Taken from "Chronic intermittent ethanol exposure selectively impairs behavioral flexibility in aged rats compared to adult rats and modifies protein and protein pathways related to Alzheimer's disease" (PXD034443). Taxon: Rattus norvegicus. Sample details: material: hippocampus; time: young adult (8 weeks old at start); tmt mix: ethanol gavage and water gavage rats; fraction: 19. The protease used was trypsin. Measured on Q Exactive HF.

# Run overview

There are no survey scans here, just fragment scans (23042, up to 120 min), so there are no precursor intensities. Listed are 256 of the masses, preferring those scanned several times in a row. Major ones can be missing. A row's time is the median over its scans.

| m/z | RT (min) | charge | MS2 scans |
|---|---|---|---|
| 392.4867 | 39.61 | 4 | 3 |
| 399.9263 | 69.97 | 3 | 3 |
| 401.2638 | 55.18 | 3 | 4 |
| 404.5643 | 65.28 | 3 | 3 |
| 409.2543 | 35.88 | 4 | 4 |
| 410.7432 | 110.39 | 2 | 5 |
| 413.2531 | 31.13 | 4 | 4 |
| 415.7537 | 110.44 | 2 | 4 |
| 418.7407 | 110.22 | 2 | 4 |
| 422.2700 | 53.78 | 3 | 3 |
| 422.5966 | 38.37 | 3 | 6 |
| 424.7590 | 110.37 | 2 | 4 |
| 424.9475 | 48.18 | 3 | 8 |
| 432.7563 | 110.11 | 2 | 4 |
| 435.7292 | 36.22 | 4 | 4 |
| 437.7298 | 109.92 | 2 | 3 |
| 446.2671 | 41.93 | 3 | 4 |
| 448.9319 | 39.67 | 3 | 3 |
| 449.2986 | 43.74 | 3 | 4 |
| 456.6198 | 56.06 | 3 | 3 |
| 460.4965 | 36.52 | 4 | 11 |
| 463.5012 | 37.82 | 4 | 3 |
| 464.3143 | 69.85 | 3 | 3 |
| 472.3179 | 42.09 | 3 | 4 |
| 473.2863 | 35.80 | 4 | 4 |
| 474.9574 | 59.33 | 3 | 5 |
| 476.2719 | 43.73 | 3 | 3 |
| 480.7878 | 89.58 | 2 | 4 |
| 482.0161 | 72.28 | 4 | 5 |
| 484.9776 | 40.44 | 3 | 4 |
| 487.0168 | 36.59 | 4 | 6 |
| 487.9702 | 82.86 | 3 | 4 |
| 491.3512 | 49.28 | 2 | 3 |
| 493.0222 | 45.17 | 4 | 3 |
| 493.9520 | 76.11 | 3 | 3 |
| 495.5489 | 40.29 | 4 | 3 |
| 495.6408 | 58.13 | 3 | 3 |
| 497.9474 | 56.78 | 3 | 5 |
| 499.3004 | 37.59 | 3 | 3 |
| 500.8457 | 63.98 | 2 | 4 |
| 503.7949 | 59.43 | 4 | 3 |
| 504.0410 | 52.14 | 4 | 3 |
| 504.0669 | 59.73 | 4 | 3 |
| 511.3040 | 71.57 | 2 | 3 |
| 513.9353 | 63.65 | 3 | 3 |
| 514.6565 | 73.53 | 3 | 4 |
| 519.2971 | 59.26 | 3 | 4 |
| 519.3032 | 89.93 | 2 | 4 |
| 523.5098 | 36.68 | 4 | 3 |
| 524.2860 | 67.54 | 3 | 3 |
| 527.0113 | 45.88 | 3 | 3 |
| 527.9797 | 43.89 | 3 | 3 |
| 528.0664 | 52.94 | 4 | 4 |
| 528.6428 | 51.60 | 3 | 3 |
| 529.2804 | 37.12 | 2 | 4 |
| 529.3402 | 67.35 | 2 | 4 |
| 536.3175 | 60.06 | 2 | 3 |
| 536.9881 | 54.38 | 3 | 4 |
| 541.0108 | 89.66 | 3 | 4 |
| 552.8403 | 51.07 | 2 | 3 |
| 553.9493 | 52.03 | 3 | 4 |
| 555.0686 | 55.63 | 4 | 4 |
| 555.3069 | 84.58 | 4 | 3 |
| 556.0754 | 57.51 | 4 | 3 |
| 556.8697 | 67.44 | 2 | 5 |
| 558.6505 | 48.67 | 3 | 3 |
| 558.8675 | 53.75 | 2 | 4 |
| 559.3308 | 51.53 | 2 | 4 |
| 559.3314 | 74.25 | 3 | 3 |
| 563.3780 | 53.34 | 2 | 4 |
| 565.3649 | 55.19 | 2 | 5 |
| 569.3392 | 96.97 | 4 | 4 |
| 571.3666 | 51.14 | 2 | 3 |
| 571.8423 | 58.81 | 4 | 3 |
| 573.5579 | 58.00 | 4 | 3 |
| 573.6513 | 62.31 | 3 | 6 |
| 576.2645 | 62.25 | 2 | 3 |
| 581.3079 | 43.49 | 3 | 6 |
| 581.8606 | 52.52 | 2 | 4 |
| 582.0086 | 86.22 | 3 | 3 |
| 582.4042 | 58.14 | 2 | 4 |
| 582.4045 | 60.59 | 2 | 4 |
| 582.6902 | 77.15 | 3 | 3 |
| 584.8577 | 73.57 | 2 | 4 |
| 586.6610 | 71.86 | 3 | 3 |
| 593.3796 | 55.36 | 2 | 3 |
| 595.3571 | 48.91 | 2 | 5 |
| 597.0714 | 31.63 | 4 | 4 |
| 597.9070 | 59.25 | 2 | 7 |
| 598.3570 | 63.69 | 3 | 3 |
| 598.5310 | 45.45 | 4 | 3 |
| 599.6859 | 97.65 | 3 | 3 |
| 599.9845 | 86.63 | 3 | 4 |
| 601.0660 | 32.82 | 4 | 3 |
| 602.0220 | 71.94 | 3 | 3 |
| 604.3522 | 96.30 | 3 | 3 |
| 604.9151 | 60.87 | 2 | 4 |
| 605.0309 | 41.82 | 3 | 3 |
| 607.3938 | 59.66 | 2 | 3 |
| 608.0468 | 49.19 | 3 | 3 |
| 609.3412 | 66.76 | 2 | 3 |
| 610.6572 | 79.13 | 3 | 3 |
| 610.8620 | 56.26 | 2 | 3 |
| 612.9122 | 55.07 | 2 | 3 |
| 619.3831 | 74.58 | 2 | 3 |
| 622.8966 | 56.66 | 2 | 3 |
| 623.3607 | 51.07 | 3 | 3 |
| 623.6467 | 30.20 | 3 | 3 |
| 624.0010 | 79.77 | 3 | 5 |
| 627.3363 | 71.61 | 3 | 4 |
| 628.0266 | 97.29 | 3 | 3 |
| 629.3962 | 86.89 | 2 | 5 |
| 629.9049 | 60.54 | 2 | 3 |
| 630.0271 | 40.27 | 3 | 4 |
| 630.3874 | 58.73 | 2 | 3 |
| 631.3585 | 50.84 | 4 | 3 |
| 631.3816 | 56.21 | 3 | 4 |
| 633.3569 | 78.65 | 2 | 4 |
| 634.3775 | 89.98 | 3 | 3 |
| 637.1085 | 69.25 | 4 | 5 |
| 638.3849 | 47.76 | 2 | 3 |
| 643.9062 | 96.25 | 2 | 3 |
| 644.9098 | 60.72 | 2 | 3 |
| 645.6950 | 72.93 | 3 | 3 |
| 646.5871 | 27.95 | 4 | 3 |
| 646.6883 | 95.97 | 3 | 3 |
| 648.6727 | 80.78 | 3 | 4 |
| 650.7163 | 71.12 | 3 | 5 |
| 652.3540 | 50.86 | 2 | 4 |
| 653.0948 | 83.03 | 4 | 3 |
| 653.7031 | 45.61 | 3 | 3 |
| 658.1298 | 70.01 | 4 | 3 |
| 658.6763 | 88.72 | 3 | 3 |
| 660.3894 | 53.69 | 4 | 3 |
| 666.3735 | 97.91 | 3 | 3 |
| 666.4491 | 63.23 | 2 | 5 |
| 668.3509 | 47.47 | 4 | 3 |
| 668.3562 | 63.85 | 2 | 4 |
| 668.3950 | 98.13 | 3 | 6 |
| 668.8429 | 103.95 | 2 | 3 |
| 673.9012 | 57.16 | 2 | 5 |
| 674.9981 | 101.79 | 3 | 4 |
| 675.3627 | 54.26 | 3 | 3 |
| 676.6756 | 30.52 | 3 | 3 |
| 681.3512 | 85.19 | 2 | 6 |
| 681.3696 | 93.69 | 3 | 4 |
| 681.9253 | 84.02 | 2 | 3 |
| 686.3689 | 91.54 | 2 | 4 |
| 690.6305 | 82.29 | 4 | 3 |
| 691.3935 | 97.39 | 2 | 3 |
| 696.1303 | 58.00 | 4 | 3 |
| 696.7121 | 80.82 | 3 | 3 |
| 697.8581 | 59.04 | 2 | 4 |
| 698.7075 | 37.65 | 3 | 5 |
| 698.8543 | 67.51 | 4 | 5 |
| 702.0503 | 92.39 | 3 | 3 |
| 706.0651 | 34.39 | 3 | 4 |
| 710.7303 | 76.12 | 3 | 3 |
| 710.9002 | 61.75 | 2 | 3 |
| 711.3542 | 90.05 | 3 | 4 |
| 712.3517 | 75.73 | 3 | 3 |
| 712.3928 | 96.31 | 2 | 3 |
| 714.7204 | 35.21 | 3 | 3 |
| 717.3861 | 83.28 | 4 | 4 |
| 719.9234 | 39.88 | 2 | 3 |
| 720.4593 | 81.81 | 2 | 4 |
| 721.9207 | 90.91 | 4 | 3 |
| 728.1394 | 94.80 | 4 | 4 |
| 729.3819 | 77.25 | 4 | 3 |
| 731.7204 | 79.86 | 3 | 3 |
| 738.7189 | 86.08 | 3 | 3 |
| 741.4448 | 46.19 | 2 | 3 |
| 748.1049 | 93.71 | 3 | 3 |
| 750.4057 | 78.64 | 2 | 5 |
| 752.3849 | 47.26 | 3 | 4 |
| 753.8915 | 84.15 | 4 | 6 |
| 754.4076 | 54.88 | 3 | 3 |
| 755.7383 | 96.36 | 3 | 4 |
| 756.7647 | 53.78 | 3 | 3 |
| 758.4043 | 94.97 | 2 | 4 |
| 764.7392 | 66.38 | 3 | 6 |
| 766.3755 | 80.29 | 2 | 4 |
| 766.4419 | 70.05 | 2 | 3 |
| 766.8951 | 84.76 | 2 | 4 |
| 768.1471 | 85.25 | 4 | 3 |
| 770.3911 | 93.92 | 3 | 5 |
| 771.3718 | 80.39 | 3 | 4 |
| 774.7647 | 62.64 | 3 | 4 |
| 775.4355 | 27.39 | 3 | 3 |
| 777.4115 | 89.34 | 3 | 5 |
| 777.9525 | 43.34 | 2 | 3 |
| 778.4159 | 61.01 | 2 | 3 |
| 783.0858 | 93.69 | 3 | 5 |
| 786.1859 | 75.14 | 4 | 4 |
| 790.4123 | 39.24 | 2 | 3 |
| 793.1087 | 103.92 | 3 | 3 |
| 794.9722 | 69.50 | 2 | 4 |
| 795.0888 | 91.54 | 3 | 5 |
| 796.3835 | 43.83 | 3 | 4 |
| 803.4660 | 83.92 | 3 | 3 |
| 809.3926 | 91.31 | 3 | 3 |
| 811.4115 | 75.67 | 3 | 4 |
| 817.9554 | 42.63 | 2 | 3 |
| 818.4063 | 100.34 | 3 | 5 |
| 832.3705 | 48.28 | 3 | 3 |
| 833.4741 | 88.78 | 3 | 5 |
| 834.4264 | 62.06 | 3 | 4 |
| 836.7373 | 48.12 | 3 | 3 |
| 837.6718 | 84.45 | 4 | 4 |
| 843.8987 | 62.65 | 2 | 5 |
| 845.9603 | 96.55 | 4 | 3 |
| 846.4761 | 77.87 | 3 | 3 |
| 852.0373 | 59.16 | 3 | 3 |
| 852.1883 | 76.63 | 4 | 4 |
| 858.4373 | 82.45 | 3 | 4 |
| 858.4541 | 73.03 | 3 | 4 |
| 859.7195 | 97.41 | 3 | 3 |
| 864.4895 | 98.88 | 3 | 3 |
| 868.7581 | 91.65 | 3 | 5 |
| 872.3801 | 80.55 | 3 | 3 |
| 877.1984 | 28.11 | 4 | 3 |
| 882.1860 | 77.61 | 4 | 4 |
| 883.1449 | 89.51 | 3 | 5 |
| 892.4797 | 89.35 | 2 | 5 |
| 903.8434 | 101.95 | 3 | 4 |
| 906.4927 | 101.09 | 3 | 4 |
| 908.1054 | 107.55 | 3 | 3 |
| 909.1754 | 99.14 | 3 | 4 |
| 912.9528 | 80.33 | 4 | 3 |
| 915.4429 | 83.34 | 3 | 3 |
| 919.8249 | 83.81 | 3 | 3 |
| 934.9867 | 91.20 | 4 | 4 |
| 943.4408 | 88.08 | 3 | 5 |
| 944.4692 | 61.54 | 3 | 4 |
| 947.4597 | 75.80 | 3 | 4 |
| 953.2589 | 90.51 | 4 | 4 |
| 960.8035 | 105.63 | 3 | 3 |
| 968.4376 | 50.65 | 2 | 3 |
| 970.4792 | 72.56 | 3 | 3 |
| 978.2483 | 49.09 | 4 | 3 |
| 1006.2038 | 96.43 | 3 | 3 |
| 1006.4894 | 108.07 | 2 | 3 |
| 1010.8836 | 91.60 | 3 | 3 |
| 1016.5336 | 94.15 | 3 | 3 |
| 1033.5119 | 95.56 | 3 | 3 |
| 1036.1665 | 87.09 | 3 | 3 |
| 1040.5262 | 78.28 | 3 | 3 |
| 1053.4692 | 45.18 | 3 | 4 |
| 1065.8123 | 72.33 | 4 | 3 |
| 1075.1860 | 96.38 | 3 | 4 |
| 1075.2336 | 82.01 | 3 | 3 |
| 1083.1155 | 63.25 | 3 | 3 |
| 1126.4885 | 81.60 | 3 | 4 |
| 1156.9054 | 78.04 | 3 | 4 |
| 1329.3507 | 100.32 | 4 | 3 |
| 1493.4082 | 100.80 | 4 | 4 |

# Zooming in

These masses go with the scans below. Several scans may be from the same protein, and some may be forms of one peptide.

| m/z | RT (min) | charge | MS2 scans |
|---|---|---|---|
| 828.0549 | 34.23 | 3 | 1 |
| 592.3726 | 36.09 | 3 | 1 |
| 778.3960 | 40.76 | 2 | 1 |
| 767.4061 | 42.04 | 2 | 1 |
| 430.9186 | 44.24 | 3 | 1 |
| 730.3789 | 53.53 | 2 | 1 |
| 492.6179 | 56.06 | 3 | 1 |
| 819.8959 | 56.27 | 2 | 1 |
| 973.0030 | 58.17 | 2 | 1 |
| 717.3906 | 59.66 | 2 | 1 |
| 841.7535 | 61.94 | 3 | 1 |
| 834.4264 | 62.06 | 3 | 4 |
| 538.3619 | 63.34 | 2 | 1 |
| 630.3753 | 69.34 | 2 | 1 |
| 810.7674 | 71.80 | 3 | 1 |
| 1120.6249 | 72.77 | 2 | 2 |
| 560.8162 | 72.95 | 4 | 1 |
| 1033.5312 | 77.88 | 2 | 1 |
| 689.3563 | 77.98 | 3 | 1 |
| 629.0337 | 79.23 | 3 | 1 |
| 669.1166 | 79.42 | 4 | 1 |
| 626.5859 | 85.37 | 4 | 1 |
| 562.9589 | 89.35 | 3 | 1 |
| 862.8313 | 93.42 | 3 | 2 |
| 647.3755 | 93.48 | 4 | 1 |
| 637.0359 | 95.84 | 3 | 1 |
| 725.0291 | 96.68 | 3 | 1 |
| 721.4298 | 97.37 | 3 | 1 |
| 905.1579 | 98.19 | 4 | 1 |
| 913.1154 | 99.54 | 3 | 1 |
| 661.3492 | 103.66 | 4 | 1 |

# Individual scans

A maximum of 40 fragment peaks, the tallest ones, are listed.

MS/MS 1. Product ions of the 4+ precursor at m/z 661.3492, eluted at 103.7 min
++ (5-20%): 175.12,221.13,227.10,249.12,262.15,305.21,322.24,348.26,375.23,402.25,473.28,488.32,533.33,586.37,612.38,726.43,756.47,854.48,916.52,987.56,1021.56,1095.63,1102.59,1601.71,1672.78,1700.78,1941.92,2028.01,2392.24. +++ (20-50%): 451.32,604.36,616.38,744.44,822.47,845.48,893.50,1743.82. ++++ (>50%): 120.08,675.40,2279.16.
Putative IDs:
- [TMTpro]-EVAAFAQFGSDLDAATQQLLSR, probability 99%
Labelled peaks: 175.12 (y1), 262.15 (y2), 375.23 (y3), 488.32 (y4), 616.38 (y5), 744.44 (y6), 845.48 (y7), 916.52 (y8), 987.56 (y9), 1102.59 (y10), 533.33 (b2), 604.36 (b3), 675.40 (b4), 822.47 (b5), 893.50 (b6), 1021.56 (b7), 726.43 (y6-H2O), 120.08 (Imm-F), 305.21 (cleaved tag)

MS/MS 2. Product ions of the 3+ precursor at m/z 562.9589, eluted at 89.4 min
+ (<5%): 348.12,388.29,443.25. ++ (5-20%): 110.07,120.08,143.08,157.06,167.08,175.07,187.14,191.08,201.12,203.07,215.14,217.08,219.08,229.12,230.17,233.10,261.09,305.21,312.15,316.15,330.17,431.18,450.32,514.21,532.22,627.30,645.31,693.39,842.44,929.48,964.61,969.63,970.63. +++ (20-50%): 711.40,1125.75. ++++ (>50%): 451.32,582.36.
Putative IDs:
- SDLDTLLSMEMK[TMTpro], probability 99%
Labelled peaks: 451.32 (y1), 582.36 (y2), 711.40 (y3), 842.44 (y4), 929.48 (y5), 203.07 (b2), 316.15 (b3), 431.18 (b4), 532.22 (b5), 645.31 (b6), 693.39 (y3-H2O), 514.21 (b5-H2O), 627.30 (b6-H2O), 175.07 (a2), 187.14 (int TL-CO), 191.08 (int SM-CO), 201.12 (int LS), 215.14 (int TL), 217.08 (int DT), 219.08 (int SM), 229.12 (int DL), 233.10 (int ME-CO), 261.09 (int ME), 312.15 (int LDT-H2O), 330.17 (int LDT), 348.12 (int SME), 443.25 (int LDTL), 305.21 (cleaved tag)

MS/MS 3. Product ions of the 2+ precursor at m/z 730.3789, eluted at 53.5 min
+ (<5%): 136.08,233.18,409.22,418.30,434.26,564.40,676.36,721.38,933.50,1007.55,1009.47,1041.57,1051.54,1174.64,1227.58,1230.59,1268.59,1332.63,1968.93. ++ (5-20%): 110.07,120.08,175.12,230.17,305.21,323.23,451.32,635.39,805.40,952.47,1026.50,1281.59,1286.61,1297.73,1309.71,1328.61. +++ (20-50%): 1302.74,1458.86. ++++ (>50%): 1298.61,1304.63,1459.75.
Putative IDs:
- [TMTpro]-ENQEFVSFR, probability 90%
Labelled peaks: 175.12 (y1), 409.22 (y3), 1026.50 (y8), 434.26 (b1), 676.36 (b3), 805.40 (b4), 952.47 (b5), 1051.54 (b6), 1009.47 (y8-NH3), 1459.75 (precursor), 120.08 (Imm-F), 305.21 (cleaved tag)

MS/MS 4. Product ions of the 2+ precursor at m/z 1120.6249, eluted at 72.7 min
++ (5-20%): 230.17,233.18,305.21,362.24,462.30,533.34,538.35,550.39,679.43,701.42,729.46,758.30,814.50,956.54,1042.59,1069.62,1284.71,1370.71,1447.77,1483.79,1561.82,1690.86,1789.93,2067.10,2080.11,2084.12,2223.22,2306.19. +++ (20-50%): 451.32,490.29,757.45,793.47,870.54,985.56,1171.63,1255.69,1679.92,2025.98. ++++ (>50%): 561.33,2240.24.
Putative IDs:
- [TMTpro]-GQAPVIDGELYNEVK[TMTpro], probability 99%
Labelled peaks: 451.32 (y1), 550.39 (y2), 679.43 (y3), 793.47 (y4), 956.54 (y5), 1069.62 (y6), 1255.69 (y8), 1370.71 (y9), 1483.79 (y10), 1679.92 (y12), 362.24 (b1), 490.29 (b2), 561.33 (b3), 757.45 (b5), 870.54 (b6), 985.56 (b7), 1042.59 (b8), 1171.63 (b9), 1284.71 (b10), 1447.77 (b11), 1561.82 (b12), 1690.86 (b13), 1789.93 (b14), 462.30 (a2), 533.34 (a3), 729.46 (a5), 2240.24 (precursor), 305.21 (cleaved tag)

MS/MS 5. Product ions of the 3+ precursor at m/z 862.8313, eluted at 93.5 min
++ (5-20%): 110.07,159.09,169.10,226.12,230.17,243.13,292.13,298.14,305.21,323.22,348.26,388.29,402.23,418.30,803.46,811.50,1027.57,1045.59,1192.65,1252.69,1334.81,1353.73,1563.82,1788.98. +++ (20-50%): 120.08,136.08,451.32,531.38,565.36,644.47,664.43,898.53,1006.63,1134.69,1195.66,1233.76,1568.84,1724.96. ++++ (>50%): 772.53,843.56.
Putative IDs:
- [TMTpro]-LLLQAYQVTGPAESFVNK[TMTpro], probability 99%
Labelled peaks: 451.32 (y1), 565.36 (y2), 664.43 (y3), 811.50 (y4), 898.53 (y5), 1027.57 (y6), 1195.66 (y8), 1252.69 (y9), 1353.73 (y10), 418.30 (b1), 531.38 (b2), 644.47 (b3), 772.53 (b4), 843.56 (b5), 1006.63 (b6), 1134.69 (b7), 1233.76 (b8), 1334.81 (b9), 1563.82 (y12-NH3), 169.10 (int PA), 226.12 (int GPA), 292.13 (int YQ), 298.14 (int PAE), 120.08 (Imm-F), 136.08 (Imm-Y), 305.21 (cleaved tag)

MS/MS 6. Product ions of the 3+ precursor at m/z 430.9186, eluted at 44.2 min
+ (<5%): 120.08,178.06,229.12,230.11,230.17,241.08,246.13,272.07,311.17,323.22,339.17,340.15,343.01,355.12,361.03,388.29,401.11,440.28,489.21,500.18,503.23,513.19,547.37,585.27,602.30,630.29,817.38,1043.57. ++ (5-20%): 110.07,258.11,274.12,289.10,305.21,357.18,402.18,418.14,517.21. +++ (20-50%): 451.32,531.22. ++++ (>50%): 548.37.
Putative IDs:
- IC[Carbamidomethyl]QEVLPK[TMTpro], probability 99%
Labelled peaks: 451.32 (y1), 548.37 (y2), 274.12 (b2), 402.18 (b3), 531.22 (b4), 630.29 (b5), 246.13 (a2), 503.23 (a4), 602.30 (a5), 229.12 (int EV), 230.11 (int QE-CO), 258.11 (int QE), 289.10 (int C[Carbamidomethyl]Q), 339.17 (int QEV-H2O), 357.18 (int QEV), 418.14 (int C[Carbamidomethyl]QE), 517.21 (int C[Carbamidomethyl]QEV), 305.21 (cleaved tag)

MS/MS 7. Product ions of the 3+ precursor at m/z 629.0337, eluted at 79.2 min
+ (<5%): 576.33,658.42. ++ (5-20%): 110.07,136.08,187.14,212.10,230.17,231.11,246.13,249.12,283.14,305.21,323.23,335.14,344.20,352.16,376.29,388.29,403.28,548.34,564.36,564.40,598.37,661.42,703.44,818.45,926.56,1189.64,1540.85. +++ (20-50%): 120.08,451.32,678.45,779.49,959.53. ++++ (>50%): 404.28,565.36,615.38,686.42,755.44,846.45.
Putative IDs:
- [TMTpro]-VPNAC[Carbamidomethyl]LFTINK[TMTpro], probability 99%
Labelled peaks: 451.32 (y1), 565.36 (y2), 678.45 (y3), 779.49 (y4), 926.56 (y5), 404.28 (b1), 615.38 (b3), 686.42 (b4), 846.45 (b5), 959.53 (b6), 548.34 (y2-NH3), 661.42 (y3-NH3), 1189.64 (b8-H2O), 376.29 (a1), 658.42 (a4), 818.45 (a5), 212.10 (int PN), 231.11 (int FT-H2O), 249.12 (int FT), 283.14 (int PNA), 120.08 (Imm-F), 305.21 (cleaved tag)

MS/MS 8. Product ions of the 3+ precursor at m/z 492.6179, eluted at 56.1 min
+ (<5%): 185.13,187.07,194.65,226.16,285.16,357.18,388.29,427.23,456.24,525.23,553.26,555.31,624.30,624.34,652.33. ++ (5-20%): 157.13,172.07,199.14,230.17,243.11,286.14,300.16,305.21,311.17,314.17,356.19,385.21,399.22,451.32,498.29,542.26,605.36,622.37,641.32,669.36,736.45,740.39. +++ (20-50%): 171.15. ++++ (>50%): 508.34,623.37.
Putative IDs:
- VVDALGNAIDGK[TMTpro], probability 99%
Labelled peaks: 451.32 (y1), 226.16 (y1(2+)), 508.34 (y2), 623.37 (y3), 736.45 (y4), 199.14 (b2), 314.17 (b3), 385.21 (b4), 498.29 (b5), 555.31 (b6), 669.36 (b7), 740.39 (b8), 605.36 (y3-H2O), 652.33 (b7-NH3), 171.15 (a2), 157.13 (int AL-CO), 172.07 (int GN), 185.13 (int AL), 187.07 (int DA), 243.11 (int GNA), 285.16 (int LGN), 286.14 (int VDA), 300.16 (int DAL), 356.19 (int ALGN), 357.18 (int DALG), 399.22 (int VDAL), 305.21 (cleaved tag)

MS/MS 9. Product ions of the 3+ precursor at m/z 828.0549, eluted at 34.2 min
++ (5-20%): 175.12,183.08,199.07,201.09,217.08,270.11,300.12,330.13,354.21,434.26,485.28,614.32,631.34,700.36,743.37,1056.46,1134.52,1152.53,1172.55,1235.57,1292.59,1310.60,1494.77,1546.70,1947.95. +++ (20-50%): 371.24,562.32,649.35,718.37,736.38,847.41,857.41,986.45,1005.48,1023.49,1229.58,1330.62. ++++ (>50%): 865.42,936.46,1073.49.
Putative IDs:
- [TMTpro]-EQSSEASETGVSENEENPVR, probability 99%
Labelled peaks: 175.12 (y1), 371.24 (y3), 485.28 (y4), 614.32 (y5), 743.37 (y6), 857.41 (y7), 986.45 (y8), 1073.49 (y9), 1172.55 (y10), 1229.58 (y11), 1330.62 (y12), 1546.70 (y14), 434.26 (b1), 562.32 (b2), 649.35 (b3), 736.38 (b4), 865.42 (b5), 936.46 (b6), 1023.49 (b7), 1152.53 (b8), 1310.60 (b10), 354.21 (y3-NH3), 1056.46 (y9-NH3), 631.34 (b3-H2O), 718.37 (b4-H2O), 847.41 (b5-H2O), 1005.48 (b7-H2O), 1134.52 (b8-H2O), 1235.57 (b9-H2O), 1292.59 (b10-H2O), 183.08 (int EA-H2O), 199.07 (int SE-H2O), 201.09 (int EA), 217.08 (int SE)

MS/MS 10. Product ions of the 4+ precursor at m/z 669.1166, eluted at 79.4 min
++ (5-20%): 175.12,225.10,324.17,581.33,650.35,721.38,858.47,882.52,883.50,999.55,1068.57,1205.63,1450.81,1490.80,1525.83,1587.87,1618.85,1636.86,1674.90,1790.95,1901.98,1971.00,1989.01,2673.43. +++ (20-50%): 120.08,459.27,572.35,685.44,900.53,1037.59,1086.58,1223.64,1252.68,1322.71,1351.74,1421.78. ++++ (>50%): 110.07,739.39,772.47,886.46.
Putative IDs:
- [TMTpro]-FESAFLSHVVSQHQSLLGNIR, probability 99%
Labelled peaks: 175.12 (y1), 459.27 (y4), 572.35 (y5), 685.44 (y6), 772.47 (y7), 900.53 (y8), 1037.59 (y9), 1252.68 (y11), 1351.74 (y12), 1450.81 (y13), 1587.87 (y14), 1674.90 (y15), 581.33 (b2), 739.39 (b4), 886.46 (b5), 999.55 (b6), 1086.58 (b7), 1223.64 (b8), 1322.71 (b9), 1421.78 (b10), 1636.86 (b12), 1901.98 (b14), 1989.01 (b15), 882.52 (y8-H2O), 883.50 (y8-NH3), 650.35 (b3-H2O), 721.38 (b4-H2O), 1068.57 (b7-H2O), 1205.63 (b8-H2O), 1490.80 (b11-H2O), 1618.85 (b12-H2O), 1971.00 (b15-H2O), 858.47 (a5), 2673.43 (precursor), 225.10 (int SH), 324.17 (int SHV), 110.07 (Imm-H), 120.08 (Imm-F)

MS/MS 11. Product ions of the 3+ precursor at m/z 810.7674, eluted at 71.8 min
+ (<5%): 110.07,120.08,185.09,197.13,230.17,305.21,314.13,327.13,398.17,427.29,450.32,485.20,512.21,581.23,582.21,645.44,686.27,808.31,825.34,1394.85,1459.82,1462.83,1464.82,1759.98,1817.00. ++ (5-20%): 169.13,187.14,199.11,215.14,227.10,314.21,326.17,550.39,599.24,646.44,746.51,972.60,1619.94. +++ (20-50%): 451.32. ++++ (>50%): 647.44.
Putative IDs:
- TLVLSC[Carbamidomethyl]VSPDNANSPEVPVK[TMTpro], probability 90%
Labelled peaks: 451.32 (y1), 550.39 (y2), 647.44 (y3), 746.51 (y4), 972.60 (y6), 215.14 (b2), 314.21 (b3), 427.29 (b4), 197.13 (b2-H2O), 187.14 (a2), 185.09 (int SP), 199.11 (int PE-CO), 227.10 (int PE), 314.13 (int SPE), 326.17 (int PEV), 327.13 (int PDN), 398.17 (int PDNA), 512.21 (int PDNAN), 599.24 (int PDNANS), 305.21 (cleaved tag)

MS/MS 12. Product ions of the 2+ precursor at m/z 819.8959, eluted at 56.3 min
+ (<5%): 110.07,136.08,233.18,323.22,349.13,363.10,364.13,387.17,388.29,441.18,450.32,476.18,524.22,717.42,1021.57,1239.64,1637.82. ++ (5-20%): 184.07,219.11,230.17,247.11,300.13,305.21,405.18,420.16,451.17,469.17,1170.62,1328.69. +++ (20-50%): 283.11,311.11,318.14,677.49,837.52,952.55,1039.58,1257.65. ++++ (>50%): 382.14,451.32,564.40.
Putative IDs:
- M[Oxidation]YASMSDC[Carbamidomethyl]LIK[TMTpro], probability 99%
Labelled peaks: 451.32 (y1), 564.40 (y2), 677.49 (y3), 837.52 (y4), 952.55 (y5), 1039.58 (y6), 1170.62 (y7), 1257.65 (y8), 1328.69 (y9), 311.11 (b2), 382.14 (b3), 469.17 (b4), 1021.57 (y6-H2O), 1239.64 (y8-H2O), 247.11 (b2-CH4SO), 318.14 (b3-CH4SO), 364.13 (b3-H2O), 405.18 (b4-CH4SO), 451.17 (b4-H2O), 283.11 (a2), 441.18 (a4), 363.10 (int SDC[Carbamidomethyl]), 476.18 (int SDC[Carbamidomethyl]L), 136.08 (Imm-Y), 305.21 (cleaved tag)

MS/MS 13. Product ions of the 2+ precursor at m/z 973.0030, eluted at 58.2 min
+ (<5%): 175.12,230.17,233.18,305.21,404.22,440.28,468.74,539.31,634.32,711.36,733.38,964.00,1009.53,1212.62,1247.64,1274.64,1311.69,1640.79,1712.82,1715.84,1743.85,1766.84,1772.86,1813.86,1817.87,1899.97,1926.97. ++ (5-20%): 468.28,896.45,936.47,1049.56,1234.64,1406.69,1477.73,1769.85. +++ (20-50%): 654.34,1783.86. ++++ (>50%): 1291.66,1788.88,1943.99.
Putative IDs:
- [TMTpro]-YADGPQLYVTEQTR, probability 99%
Labelled peaks: 175.12 (y1), 404.22 (y3), 634.32 (y5), 733.38 (y6), 896.45 (y7), 1009.53 (y8), 1234.64 (y10), 1291.66 (y11), 1406.69 (y12), 1477.73 (y13), 468.28 (b1), 539.31 (b2), 654.34 (b3), 711.36 (b4), 936.47 (b6), 1049.56 (b7), 1212.62 (b8), 1311.69 (b9), 1274.64 (y11-NH3), 440.28 (a1), 964.00 (precursor-H2O(2+)), 305.21 (cleaved tag)

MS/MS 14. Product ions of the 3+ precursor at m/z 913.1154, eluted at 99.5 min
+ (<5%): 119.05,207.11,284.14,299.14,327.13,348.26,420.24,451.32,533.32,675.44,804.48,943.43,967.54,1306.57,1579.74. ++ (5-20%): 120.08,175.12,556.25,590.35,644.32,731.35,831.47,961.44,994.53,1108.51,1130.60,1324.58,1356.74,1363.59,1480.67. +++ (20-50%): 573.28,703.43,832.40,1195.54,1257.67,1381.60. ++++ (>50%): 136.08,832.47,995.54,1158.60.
Putative IDs:
- [TMTpro]-DLGLEYYVVGESFETSAPWDR, probability 99%
Labelled peaks: 175.12 (y1), 573.28 (y4), 644.32 (y5), 731.35 (y6), 832.40 (y7), 961.44 (y8), 1108.51 (y9), 1195.54 (y10), 1324.58 (y11), 1381.60 (y12), 1480.67 (y13), 1579.74 (y14), 420.24 (b1), 533.32 (b2), 590.35 (b3), 703.43 (b4), 832.47 (b5), 995.54 (b6), 1158.60 (b7), 1257.67 (b8), 1356.74 (b9), 556.25 (y4-NH3), 943.43 (y8-H2O), 1306.57 (y11-H2O), 1363.59 (y12-H2O), 675.44 (a4), 804.48 (a5), 967.54 (a6), 1130.60 (a7), 284.14 (int PW), 299.14 (int YY-CO), 327.13 (int YY), 120.08 (Imm-F), 136.08 (Imm-Y)

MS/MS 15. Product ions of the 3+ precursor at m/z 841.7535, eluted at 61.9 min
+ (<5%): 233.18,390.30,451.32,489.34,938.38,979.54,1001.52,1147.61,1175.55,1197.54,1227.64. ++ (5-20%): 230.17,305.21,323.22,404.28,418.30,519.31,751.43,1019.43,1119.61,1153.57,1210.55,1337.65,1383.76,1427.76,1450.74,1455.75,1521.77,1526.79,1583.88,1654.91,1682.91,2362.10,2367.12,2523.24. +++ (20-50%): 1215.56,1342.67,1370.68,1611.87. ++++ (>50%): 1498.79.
Putative IDs: no confident match

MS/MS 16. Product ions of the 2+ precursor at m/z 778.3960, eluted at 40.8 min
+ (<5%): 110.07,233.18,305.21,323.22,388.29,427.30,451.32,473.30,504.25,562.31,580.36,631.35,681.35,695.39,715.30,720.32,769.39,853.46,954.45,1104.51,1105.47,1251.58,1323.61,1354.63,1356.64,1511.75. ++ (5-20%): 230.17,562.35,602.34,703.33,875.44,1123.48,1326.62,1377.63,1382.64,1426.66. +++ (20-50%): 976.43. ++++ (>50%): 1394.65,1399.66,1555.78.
Putative IDs:
- [TMTpro]-FNDGTDEK[TMTpro], carrying a sodium ion in place of a proton (+21.982 Da) at an undetermined site, probability 40%
Labelled peaks: 451.32 (y1), 580.36 (y2), 695.39 (y3), 853.46 (y5), 1104.51 (y7), 703.33 (b3), 976.43 (b6), 1105.47 (b7), 562.35 (y2-H2O), 769.39 (precursor-H2O(2+)), 1555.78 (precursor), 305.21 (cleaved tag)

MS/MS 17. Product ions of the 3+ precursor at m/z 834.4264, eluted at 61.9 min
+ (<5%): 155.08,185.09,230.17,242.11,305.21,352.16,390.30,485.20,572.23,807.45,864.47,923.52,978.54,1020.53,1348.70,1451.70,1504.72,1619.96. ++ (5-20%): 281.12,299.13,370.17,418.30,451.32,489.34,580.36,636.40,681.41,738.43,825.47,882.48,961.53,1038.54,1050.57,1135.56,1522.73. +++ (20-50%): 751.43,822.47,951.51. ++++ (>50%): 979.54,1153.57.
Putative IDs:
- [TMTpro]-IAFDAESDPSNAPGSGTEK[TMTpro], probability 99%
Labelled peaks: 451.32 (y1), 580.36 (y2), 681.41 (y3), 738.43 (y4), 825.47 (y5), 882.48 (y6), 979.54 (y7), 1050.57 (y8), 1348.70 (y11), 418.30 (b1), 489.34 (b2), 636.40 (b3), 751.43 (b4), 822.47 (b5), 951.51 (b6), 1038.54 (b7), 1153.57 (b8), 1451.70 (b11), 1522.73 (b12), 807.45 (y5-H2O), 864.47 (y6-H2O), 961.53 (y7-H2O), 1020.53 (b7-H2O), 1135.56 (b8-H2O), 1504.72 (b12-H2O), 390.30 (a1), 923.52 (a6), 155.08 (int PG), 185.09 (int PS), 242.11 (int PGS), 281.12 (int PSN-H2O), 299.13 (int PSN), 370.17 (int PSNA), 305.21 (cleaved tag)

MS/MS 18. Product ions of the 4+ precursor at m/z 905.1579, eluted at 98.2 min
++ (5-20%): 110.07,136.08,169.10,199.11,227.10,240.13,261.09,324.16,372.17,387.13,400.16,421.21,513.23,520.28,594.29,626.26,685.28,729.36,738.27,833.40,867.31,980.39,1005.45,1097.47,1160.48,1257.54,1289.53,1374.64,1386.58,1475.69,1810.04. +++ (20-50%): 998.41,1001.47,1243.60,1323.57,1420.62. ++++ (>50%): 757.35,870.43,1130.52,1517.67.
Putative IDs:
- [TMTpro]-C[Carbamidomethyl]EYLMELMTPAAC[Carbamidomethyl]PEPPPEVPTDGDHDEL, probability 99%
Labelled peaks: 513.23 (y4), 685.28 (y6), 998.41 (y9), 1097.47 (y10), 1323.57 (y12), 1420.62 (y13), 1517.67 (y14), 594.29 (b2), 757.35 (b3), 870.43 (b4), 1001.47 (b5), 1130.52 (b6), 1243.60 (b7), 1374.64 (b8), 1475.69 (b9), 980.39 (y9-H2O), 729.36 (a3), 169.10 (int PA), 199.11 (int TP), 227.10 (int PE), 240.13 (int PAA), 261.09 (int ME), 324.16 (int PEP), 387.13 (int C[Carbamidomethyl]PE), 400.16 (int PAAC[Carbamidomethyl]), 421.21 (int PEPP), 520.28 (int PPPEV), 626.26 (int PAAC[Carbamidomethyl]PE), 110.07 (Imm-H), 136.08 (Imm-Y)

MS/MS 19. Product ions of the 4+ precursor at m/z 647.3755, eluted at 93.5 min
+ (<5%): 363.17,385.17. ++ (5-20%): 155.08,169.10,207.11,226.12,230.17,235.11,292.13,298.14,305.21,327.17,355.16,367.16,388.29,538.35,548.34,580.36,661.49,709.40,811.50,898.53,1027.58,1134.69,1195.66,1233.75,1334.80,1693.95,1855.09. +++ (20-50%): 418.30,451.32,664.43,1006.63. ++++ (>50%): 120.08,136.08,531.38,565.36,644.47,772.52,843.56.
The same neutral mass as scan 5, at another charge and at about the same time. The peaks in common include that scan's b9, y1, y2, y3, y4, y5, y6 and y8.
Putative IDs:
- [TMTpro]-LLLQAYQVTGPAESFVNK[TMTpro], probability 99%
Labelled peaks: 451.32 (y1), 565.36 (y2), 664.43 (y3), 811.50 (y4), 898.53 (y5), 1027.58 (y6), 1195.66 (y8), 418.30 (b1), 531.38 (b2), 644.47 (b3), 772.52 (b4), 843.56 (b5), 1006.63 (b6), 1134.69 (b7), 1233.75 (b8), 1334.80 (b9), 548.34 (y2-NH3), 155.08 (int GP), 169.10 (int PA), 207.11 (int AY-CO), 226.12 (int GPA), 235.11 (int AY), 292.13 (int YQ), 298.14 (int PAE), 327.17 (int TGPA), 355.16 (int GPAE), 363.17 (int QAY), 385.17 (int PAES), 120.08 (Imm-F), 136.08 (Imm-Y), 305.21 (cleaved tag)

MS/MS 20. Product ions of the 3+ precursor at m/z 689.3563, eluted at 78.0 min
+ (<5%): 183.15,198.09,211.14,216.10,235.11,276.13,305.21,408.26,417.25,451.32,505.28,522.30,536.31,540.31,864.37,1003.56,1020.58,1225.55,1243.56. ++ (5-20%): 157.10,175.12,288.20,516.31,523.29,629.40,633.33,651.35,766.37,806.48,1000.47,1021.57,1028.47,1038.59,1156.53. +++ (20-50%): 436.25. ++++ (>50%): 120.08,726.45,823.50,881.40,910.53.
Putative IDs:
- [TMTpro]-MSQDDFQSPPIVELR, probability 99%
Labelled peaks: 175.12 (y1), 288.20 (y2), 417.25 (y3), 516.31 (y4), 629.40 (y5), 726.45 (y6), 823.50 (y7), 910.53 (y8), 1038.59 (y9), 436.25 (b1), 523.29 (b2), 651.35 (b3), 766.37 (b4), 881.40 (b5), 1028.47 (b6), 1156.53 (b7), 1243.56 (b8), 806.48 (y7-NH3), 1020.58 (y9-H2O), 1021.57 (y9-NH3), 505.28 (b2-H2O), 633.33 (b3-H2O), 864.37 (b5-NH3), 1225.55 (b8-H2O), 408.26 (a1), 1000.47 (a6), 183.15 (int PI-CO), 198.09 (int SQ-H2O), 211.14 (int PI), 216.10 (int SQ), 276.13 (int FQ), 536.31 (int PPIVE), 120.08 (Imm-F), 305.21 (cleaved tag)

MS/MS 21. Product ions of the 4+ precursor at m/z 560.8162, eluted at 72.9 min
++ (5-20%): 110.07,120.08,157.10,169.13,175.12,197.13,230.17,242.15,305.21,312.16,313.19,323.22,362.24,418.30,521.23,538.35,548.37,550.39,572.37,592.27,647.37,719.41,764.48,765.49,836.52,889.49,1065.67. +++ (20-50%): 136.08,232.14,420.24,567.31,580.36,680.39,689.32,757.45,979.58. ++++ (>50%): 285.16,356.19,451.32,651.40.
Same neutral mass as scan 4, at another charge and at about the same time. Recurring here: scan 4's b1, b5, y1 and y2.
Putative IDs:
- [TMTpro]-GQAPVIDGELYNEVK[TMTpro], probability 90%
Labelled peaks: 451.32 (y1), 550.39 (y2), 362.24 (b1), 757.45 (b5), 136.08 (Imm-Y), 305.21 (cleaved tag)

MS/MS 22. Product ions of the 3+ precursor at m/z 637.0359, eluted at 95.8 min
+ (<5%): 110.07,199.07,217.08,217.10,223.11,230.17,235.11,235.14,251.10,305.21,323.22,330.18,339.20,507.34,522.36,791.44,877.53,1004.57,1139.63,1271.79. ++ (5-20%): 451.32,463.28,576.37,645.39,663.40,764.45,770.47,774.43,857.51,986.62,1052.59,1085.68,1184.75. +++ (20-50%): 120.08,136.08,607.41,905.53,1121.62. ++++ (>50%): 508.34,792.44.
Putative IDs:
- [TMTpro]-SALSEIFSYVGK[TMTpro], probability 99%
Labelled peaks: 451.32 (y1), 508.34 (y2), 607.41 (y3), 770.47 (y4), 857.51 (y5), 1004.57 (y6), 463.28 (b2), 576.37 (b3), 663.40 (b4), 792.44 (b5), 905.53 (b6), 1052.59 (b7), 1139.63 (b8), 645.39 (b4-H2O), 774.43 (b5-H2O), 1121.62 (b8-H2O), 764.45 (a5), 877.53 (a6), 199.07 (int SE-H2O), 217.08 (int SE), 217.10 (int FS-H2O), 223.11 (int SY-CO), 235.11 (int FS), 251.10 (int SY), 120.08 (Imm-F), 136.08 (Imm-Y), 305.21 (cleaved tag)

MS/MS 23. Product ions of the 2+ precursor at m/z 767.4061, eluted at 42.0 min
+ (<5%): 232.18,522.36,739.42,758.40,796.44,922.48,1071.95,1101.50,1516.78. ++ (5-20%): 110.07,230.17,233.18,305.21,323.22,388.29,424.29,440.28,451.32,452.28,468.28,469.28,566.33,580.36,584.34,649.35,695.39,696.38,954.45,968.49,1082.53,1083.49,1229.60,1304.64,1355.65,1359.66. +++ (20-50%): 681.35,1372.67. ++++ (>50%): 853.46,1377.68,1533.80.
Putative IDs:
- [TMTpro]-FNDGTDEK[TMTpro], probability 99%
Labelled peaks: 451.32 (y1), 580.36 (y2), 695.39 (y3), 796.44 (y4), 853.46 (y5), 968.49 (y6), 1082.53 (y7), 452.28 (b1), 566.33 (b2), 681.35 (b3), 954.45 (b6), 1083.49 (b7), 424.29 (a1), 758.40 (precursor-H2O(2+)), 1533.80 (precursor), 305.21 (cleaved tag)

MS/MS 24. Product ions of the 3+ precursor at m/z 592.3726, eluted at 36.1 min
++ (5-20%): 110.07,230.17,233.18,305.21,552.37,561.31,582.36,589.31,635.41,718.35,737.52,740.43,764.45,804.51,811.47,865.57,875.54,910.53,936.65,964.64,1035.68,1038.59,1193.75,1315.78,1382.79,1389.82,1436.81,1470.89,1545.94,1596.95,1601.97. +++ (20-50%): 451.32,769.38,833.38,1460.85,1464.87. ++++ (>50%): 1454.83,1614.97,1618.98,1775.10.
Putative IDs:
- [TMTpro]-K[TMTpro]QVAGTMK[TMTpro], probability 99%
Labelled peaks: 451.32 (y1), 582.36 (y2), 740.43 (y4), 811.47 (y5), 910.53 (y6), 1038.59 (y7), 737.52 (b1), 865.57 (b2), 964.64 (b3), 1035.68 (b4), 1193.75 (b6), 936.65 (a3), 1775.10 (precursor), 305.21 (cleaved tag)

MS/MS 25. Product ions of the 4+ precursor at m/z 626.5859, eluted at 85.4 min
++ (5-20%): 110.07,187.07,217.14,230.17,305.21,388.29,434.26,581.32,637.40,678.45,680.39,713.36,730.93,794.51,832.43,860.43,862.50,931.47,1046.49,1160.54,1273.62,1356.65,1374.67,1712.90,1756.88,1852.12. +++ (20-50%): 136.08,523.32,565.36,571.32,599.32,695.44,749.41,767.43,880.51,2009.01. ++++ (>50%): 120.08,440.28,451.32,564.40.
Putative IDs:
- [TMTpro]-YMGGFADNITFTSVMLK[TMTpro], probability 99%
Labelled peaks: 451.32 (y1), 564.40 (y2), 695.44 (y3), 794.51 (y4), 599.32 (b2), 713.36 (b4), 860.43 (b5), 931.47 (b6), 1046.49 (b7), 1160.54 (b8), 1273.62 (b9), 1374.67 (b10), 1356.65 (b10-H2O), 440.28 (a1), 571.32 (a2), 832.43 (a5), 187.07 (int AD), 120.08 (Imm-F), 136.08 (Imm-Y), 305.21 (cleaved tag)

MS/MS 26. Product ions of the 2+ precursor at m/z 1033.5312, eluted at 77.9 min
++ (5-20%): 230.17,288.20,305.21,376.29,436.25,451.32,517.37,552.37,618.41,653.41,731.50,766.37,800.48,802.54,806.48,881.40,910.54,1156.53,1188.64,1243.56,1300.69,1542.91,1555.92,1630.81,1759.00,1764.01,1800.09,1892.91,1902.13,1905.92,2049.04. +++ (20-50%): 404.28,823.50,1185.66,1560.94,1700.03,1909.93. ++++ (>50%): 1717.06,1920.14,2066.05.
The same neutral mass as scan 20, at another charge and at about the same time. Recurring here: scan 20's b1, b4, b5, b7, b8, y2, y7 and y8.
Putative IDs:
- [TMTpro]-MSQDDFQSPPIVELR, probability 90%
Labelled peaks: 288.20 (y2), 823.50 (y7), 910.54 (y8), 1185.66 (y10), 1300.69 (y11), 1630.81 (y14), 436.25 (b1), 766.37 (b4), 881.40 (b5), 1156.53 (b7), 1243.56 (b8), 806.48 (y7-NH3), 2066.05 (precursor), 305.21 (cleaved tag)

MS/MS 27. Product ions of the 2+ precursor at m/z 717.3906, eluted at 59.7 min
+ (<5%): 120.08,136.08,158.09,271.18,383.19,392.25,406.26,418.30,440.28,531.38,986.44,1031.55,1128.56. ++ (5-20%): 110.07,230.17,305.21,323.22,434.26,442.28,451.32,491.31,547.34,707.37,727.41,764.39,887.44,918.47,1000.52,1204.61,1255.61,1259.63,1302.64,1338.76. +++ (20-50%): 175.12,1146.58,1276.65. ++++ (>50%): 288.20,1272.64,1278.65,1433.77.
Putative IDs:
- [TMTpro]-EIC[Carbamidomethyl]GPGIDIR, probability 99%
Labelled peaks: 175.12 (y1), 288.20 (y2), 727.41 (y7), 887.44 (y8), 1000.52 (y9), 434.26 (b1), 547.34 (b2), 707.37 (b3), 764.39 (b4), 918.47 (b6), 1031.55 (b7), 1146.58 (b8), 158.09 (y1-NH3), 271.18 (y2-NH3), 1128.56 (b8-H2O), 406.26 (a1), 1433.77 (precursor), 383.19 (int PGID), 305.21 (cleaved tag)

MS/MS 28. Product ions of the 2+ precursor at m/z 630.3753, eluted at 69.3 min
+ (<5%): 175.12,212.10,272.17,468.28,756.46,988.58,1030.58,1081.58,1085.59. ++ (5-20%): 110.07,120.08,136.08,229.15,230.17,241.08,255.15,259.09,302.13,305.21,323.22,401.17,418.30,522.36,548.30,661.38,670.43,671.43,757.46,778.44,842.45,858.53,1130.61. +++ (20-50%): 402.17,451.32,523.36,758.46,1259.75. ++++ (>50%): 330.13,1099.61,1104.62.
Putative IDs:
- [TMTpro]-LWSSPLPR, probability 90%
Labelled peaks: 175.12 (y1), 272.17 (y2), 842.45 (y7), 418.30 (b1), 778.44 (b4), 988.58 (b6), 255.15 (y2-NH3), 1259.75 (precursor), 305.21 (cleaved tag)

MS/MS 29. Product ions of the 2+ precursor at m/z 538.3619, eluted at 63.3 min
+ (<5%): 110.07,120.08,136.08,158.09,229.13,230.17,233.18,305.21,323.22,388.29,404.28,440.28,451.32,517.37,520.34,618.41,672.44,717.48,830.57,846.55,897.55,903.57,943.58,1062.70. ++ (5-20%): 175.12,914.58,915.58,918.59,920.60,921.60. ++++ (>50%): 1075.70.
Putative IDs:
- [TMTpro]-VITVLAR, probability 90%
Labelled peaks: 175.12 (y1), 672.44 (y6), 404.28 (b1), 517.37 (b2), 618.41 (b3), 717.48 (b4), 830.57 (b5), 158.09 (y1-NH3), 229.13 (y2-NH3), 305.21 (cleaved tag)

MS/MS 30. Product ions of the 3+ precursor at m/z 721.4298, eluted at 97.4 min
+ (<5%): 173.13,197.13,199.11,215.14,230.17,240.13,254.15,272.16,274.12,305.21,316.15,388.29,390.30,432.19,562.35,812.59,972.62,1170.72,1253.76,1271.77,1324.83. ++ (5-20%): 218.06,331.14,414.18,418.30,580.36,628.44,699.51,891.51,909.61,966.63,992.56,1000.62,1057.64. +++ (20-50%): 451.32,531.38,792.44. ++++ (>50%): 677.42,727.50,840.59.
Putative IDs:
- [TMTpro]-ILPVLC[Carbamidomethyl]GLTVDPEK[TMTpro], probability 99%
Labelled peaks: 451.32 (y1), 580.36 (y2), 677.42 (y3), 792.44 (y4), 891.51 (y5), 992.56 (y6), 418.30 (b1), 531.38 (b2), 628.44 (b3), 727.50 (b4), 840.59 (b5), 1000.62 (b6), 1057.64 (b7), 1170.72 (b8), 1271.77 (b9), 562.35 (y2-H2O), 1253.76 (b9-H2O), 390.30 (a1), 699.51 (a4), 812.59 (a5), 972.62 (a6), 197.13 (int PV), 215.14 (int LT), 218.06 (int C[Carbamidomethyl]G), 254.15 (int GLT-H2O), 272.16 (int GLT), 274.12 (int LC[Carbamidomethyl]), 316.15 (int TVD), 331.14 (int LC[Carbamidomethyl]G), 432.19 (int C[Carbamidomethyl]GLT), 305.21 (cleaved tag)

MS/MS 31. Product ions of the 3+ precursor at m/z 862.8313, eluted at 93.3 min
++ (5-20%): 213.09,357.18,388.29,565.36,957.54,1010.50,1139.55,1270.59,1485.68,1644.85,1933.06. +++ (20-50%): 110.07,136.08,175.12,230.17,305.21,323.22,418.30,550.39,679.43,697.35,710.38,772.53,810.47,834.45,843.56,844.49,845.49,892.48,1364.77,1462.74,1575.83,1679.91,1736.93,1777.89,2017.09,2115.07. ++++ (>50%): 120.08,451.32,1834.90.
The same precursor as scan 5 and at about the same time. The peaks in common include scan 5's b1, b4, b5, y1 and y2.
Putative IDs:
- [TMTpro]-LLLQAYQVTGPAESFVNK[TMTpro], probability 90%
Labelled peaks: 451.32 (y1), 565.36 (y2), 418.30 (b1), 772.53 (b4), 843.56 (b5), 120.08 (Imm-F), 136.08 (Imm-Y), 305.21 (cleaved tag)

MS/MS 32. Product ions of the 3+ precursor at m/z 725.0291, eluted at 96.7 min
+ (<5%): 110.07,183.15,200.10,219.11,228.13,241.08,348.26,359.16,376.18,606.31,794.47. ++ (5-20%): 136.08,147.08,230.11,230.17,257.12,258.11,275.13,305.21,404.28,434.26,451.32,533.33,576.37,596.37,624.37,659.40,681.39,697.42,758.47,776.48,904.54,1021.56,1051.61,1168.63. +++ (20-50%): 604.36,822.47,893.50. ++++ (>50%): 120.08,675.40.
Relative to scan 1, the neutral mass is about 469.30 Da lighter. Shared peaks include scan 1's b2, b3, b4, b5, b6 and b7. Shifted by that mass: scan 1's y5 to 147.08 (y1 here), y6 to 275.13 (y2 here), y7 to 376.18 (y3 here).
Putative IDs:
- [TMTpro]-EVAAFAQFGSDLDAATQQ, probability 99%
Labelled peaks: 147.08 (y1), 275.13 (y2), 376.18 (y3), 434.26 (b1), 533.33 (b2), 604.36 (b3), 675.40 (b4), 822.47 (b5), 893.50 (b6), 1021.56 (b7), 1168.63 (b8), 257.12 (y2-H2O), 258.11 (y2-NH3), 359.16 (y3-NH3), 576.37 (a3), 794.47 (a5), 200.10 (int AQ), 219.11 (int AF), 230.11 (int TQ), 120.08 (Imm-F), 305.21 (cleaved tag)

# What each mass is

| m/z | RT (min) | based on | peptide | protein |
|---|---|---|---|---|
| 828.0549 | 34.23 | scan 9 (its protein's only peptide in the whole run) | [TMTpro]-EQSSEASETGVSENEENPVR | Pds5a (rests on one peptide) |
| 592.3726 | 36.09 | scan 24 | [TMTpro]-K[TMTpro]QVAGTMK[TMTpro] | Atp5f1a |
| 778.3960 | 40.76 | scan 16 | [TMTpro]-FNDGTDEK[TMTpro] plus a sodium ion in place of a proton (+21.982 Da), site not determined (only a guess) | Atp5f1a, if the peptide is right |
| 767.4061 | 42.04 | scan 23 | [TMTpro]-FNDGTDEK[TMTpro] | Atp5f1a |
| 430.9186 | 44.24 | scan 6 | IC[Carbamidomethyl]QEVLPK[TMTpro] | Nipsnap2 |
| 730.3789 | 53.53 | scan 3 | [TMTpro]-ENQEFVSFR | Nipsnap2 |
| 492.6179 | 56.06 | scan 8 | VVDALGNAIDGK[TMTpro] | Atp5f1a |
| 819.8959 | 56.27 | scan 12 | M[Oxidation]YASMSDC[Carbamidomethyl]LIK[TMTpro] | Slc25a22 |
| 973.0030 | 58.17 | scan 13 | [TMTpro]-YADGPQLYVTEQTR | Elmo2 |
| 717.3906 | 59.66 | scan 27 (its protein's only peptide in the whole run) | [TMTpro]-EIC[Carbamidomethyl]GPGIDIR | Igf1r (rests on one peptide) |
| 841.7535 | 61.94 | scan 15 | unlabelled | - |
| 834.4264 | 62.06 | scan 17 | [TMTpro]-IAFDAESDPSNAPGSGTEK[TMTpro] | Elmo2 |
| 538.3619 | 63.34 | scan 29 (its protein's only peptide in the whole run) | [TMTpro]-VITVLAR | Dbh (or a close relative) (rests on one peptide) |
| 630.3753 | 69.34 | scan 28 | [TMTpro]-LWSSPLPR | Csmd2 |
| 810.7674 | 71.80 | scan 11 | TLVLSC[Carbamidomethyl]VSPDNANSPEVPVK[TMTpro] | Plxna4 |
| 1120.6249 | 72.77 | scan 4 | [TMTpro]-GQAPVIDGELYNEVK[TMTpro] | Nudc |
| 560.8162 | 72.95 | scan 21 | [TMTpro]-GQAPVIDGELYNEVK[TMTpro] | Nudc |
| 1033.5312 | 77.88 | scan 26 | [TMTpro]-MSQDDFQSPPIVELR | Elmo2 |
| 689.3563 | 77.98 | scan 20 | [TMTpro]-MSQDDFQSPPIVELR | Elmo2 |
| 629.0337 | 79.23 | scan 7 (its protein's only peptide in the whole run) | [TMTpro]-VPNAC[Carbamidomethyl]LFTINK[TMTpro] | Polr2j (rests on one peptide) |
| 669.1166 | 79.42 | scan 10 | [TMTpro]-FESAFLSHVVSQHQSLLGNIR | Atp5f1a |
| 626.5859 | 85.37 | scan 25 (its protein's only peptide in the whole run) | [TMTpro]-YMGGFADNITFTSVMLK[TMTpro] | Ndufb3 (rests on one peptide) |
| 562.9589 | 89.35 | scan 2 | SDLDTLLSMEMK[TMTpro] | Elmo2 |
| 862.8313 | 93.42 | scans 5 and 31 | [TMTpro]-LLLQAYQVTGPAESFVNK[TMTpro] | Csmd2 |
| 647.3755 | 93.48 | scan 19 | [TMTpro]-LLLQAYQVTGPAESFVNK[TMTpro] | Csmd2 |
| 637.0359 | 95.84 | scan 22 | [TMTpro]-SALSEIFSYVGK[TMTpro] | Plxna4 |
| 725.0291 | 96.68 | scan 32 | [TMTpro]-EVAAFAQFGSDLDAATQQ | Atp5f1a |
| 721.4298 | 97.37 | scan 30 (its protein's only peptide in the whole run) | [TMTpro]-ILPVLC[Carbamidomethyl]GLTVDPEK[TMTpro] | Scyl1 (rests on one peptide) |
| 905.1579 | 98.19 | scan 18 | [TMTpro]-C[Carbamidomethyl]EYLMELMTPAAC[Carbamidomethyl]PEPPPEVPTDGDHDEL | Prkcsh |
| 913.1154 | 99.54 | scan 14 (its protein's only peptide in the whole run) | [TMTpro]-DLGLEYYVVGESFETSAPWDR | Agps (rests on one peptide) |
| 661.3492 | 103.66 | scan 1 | [TMTpro]-EVAAFAQFGSDLDAATQQLLSR | Atp5f1a |

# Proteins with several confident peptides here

- Scans 1, 8, 10, 23, 24 and 32: 6 peptides of ATP synthase F(1) complex subunit alpha, mitochondrial (Atp5f1a, P15999). These scans cover residues 150-161, 232-239, 427-434, 442-463 and 507-527 of its 553 residues. Scan 16 may belong here too.
- Scans 2, 13, 17, 20 and 26: 4 peptides of Engulfment and cell motility 2 (Elmo2, A0A8I6G6K9). These scans cover residues 67-80, 336-354, 530-544 and 691-702 of its 734 residues.
- Scans 3 and 6: 2 peptides of Glioblastoma amplified sequence (Nipsnap2, Q5RK08). These scans cover residues 87-94 and 141-149 of its 281 residues.
- Scans 5, 19, 28 and 31: 2 peptides of CUB and Sushi multiple domains 2 (Csmd2, A0ABK0LJ80). These scans cover residues 1159-1166 and 3484-3501 of its 3640 residues.
- Scans 11 and 22: 2 peptides of Plexin-A4 (Plxna4, D3ZES7). These scans cover residues 1498-1517 and 1847-1858 of its 1893 residues.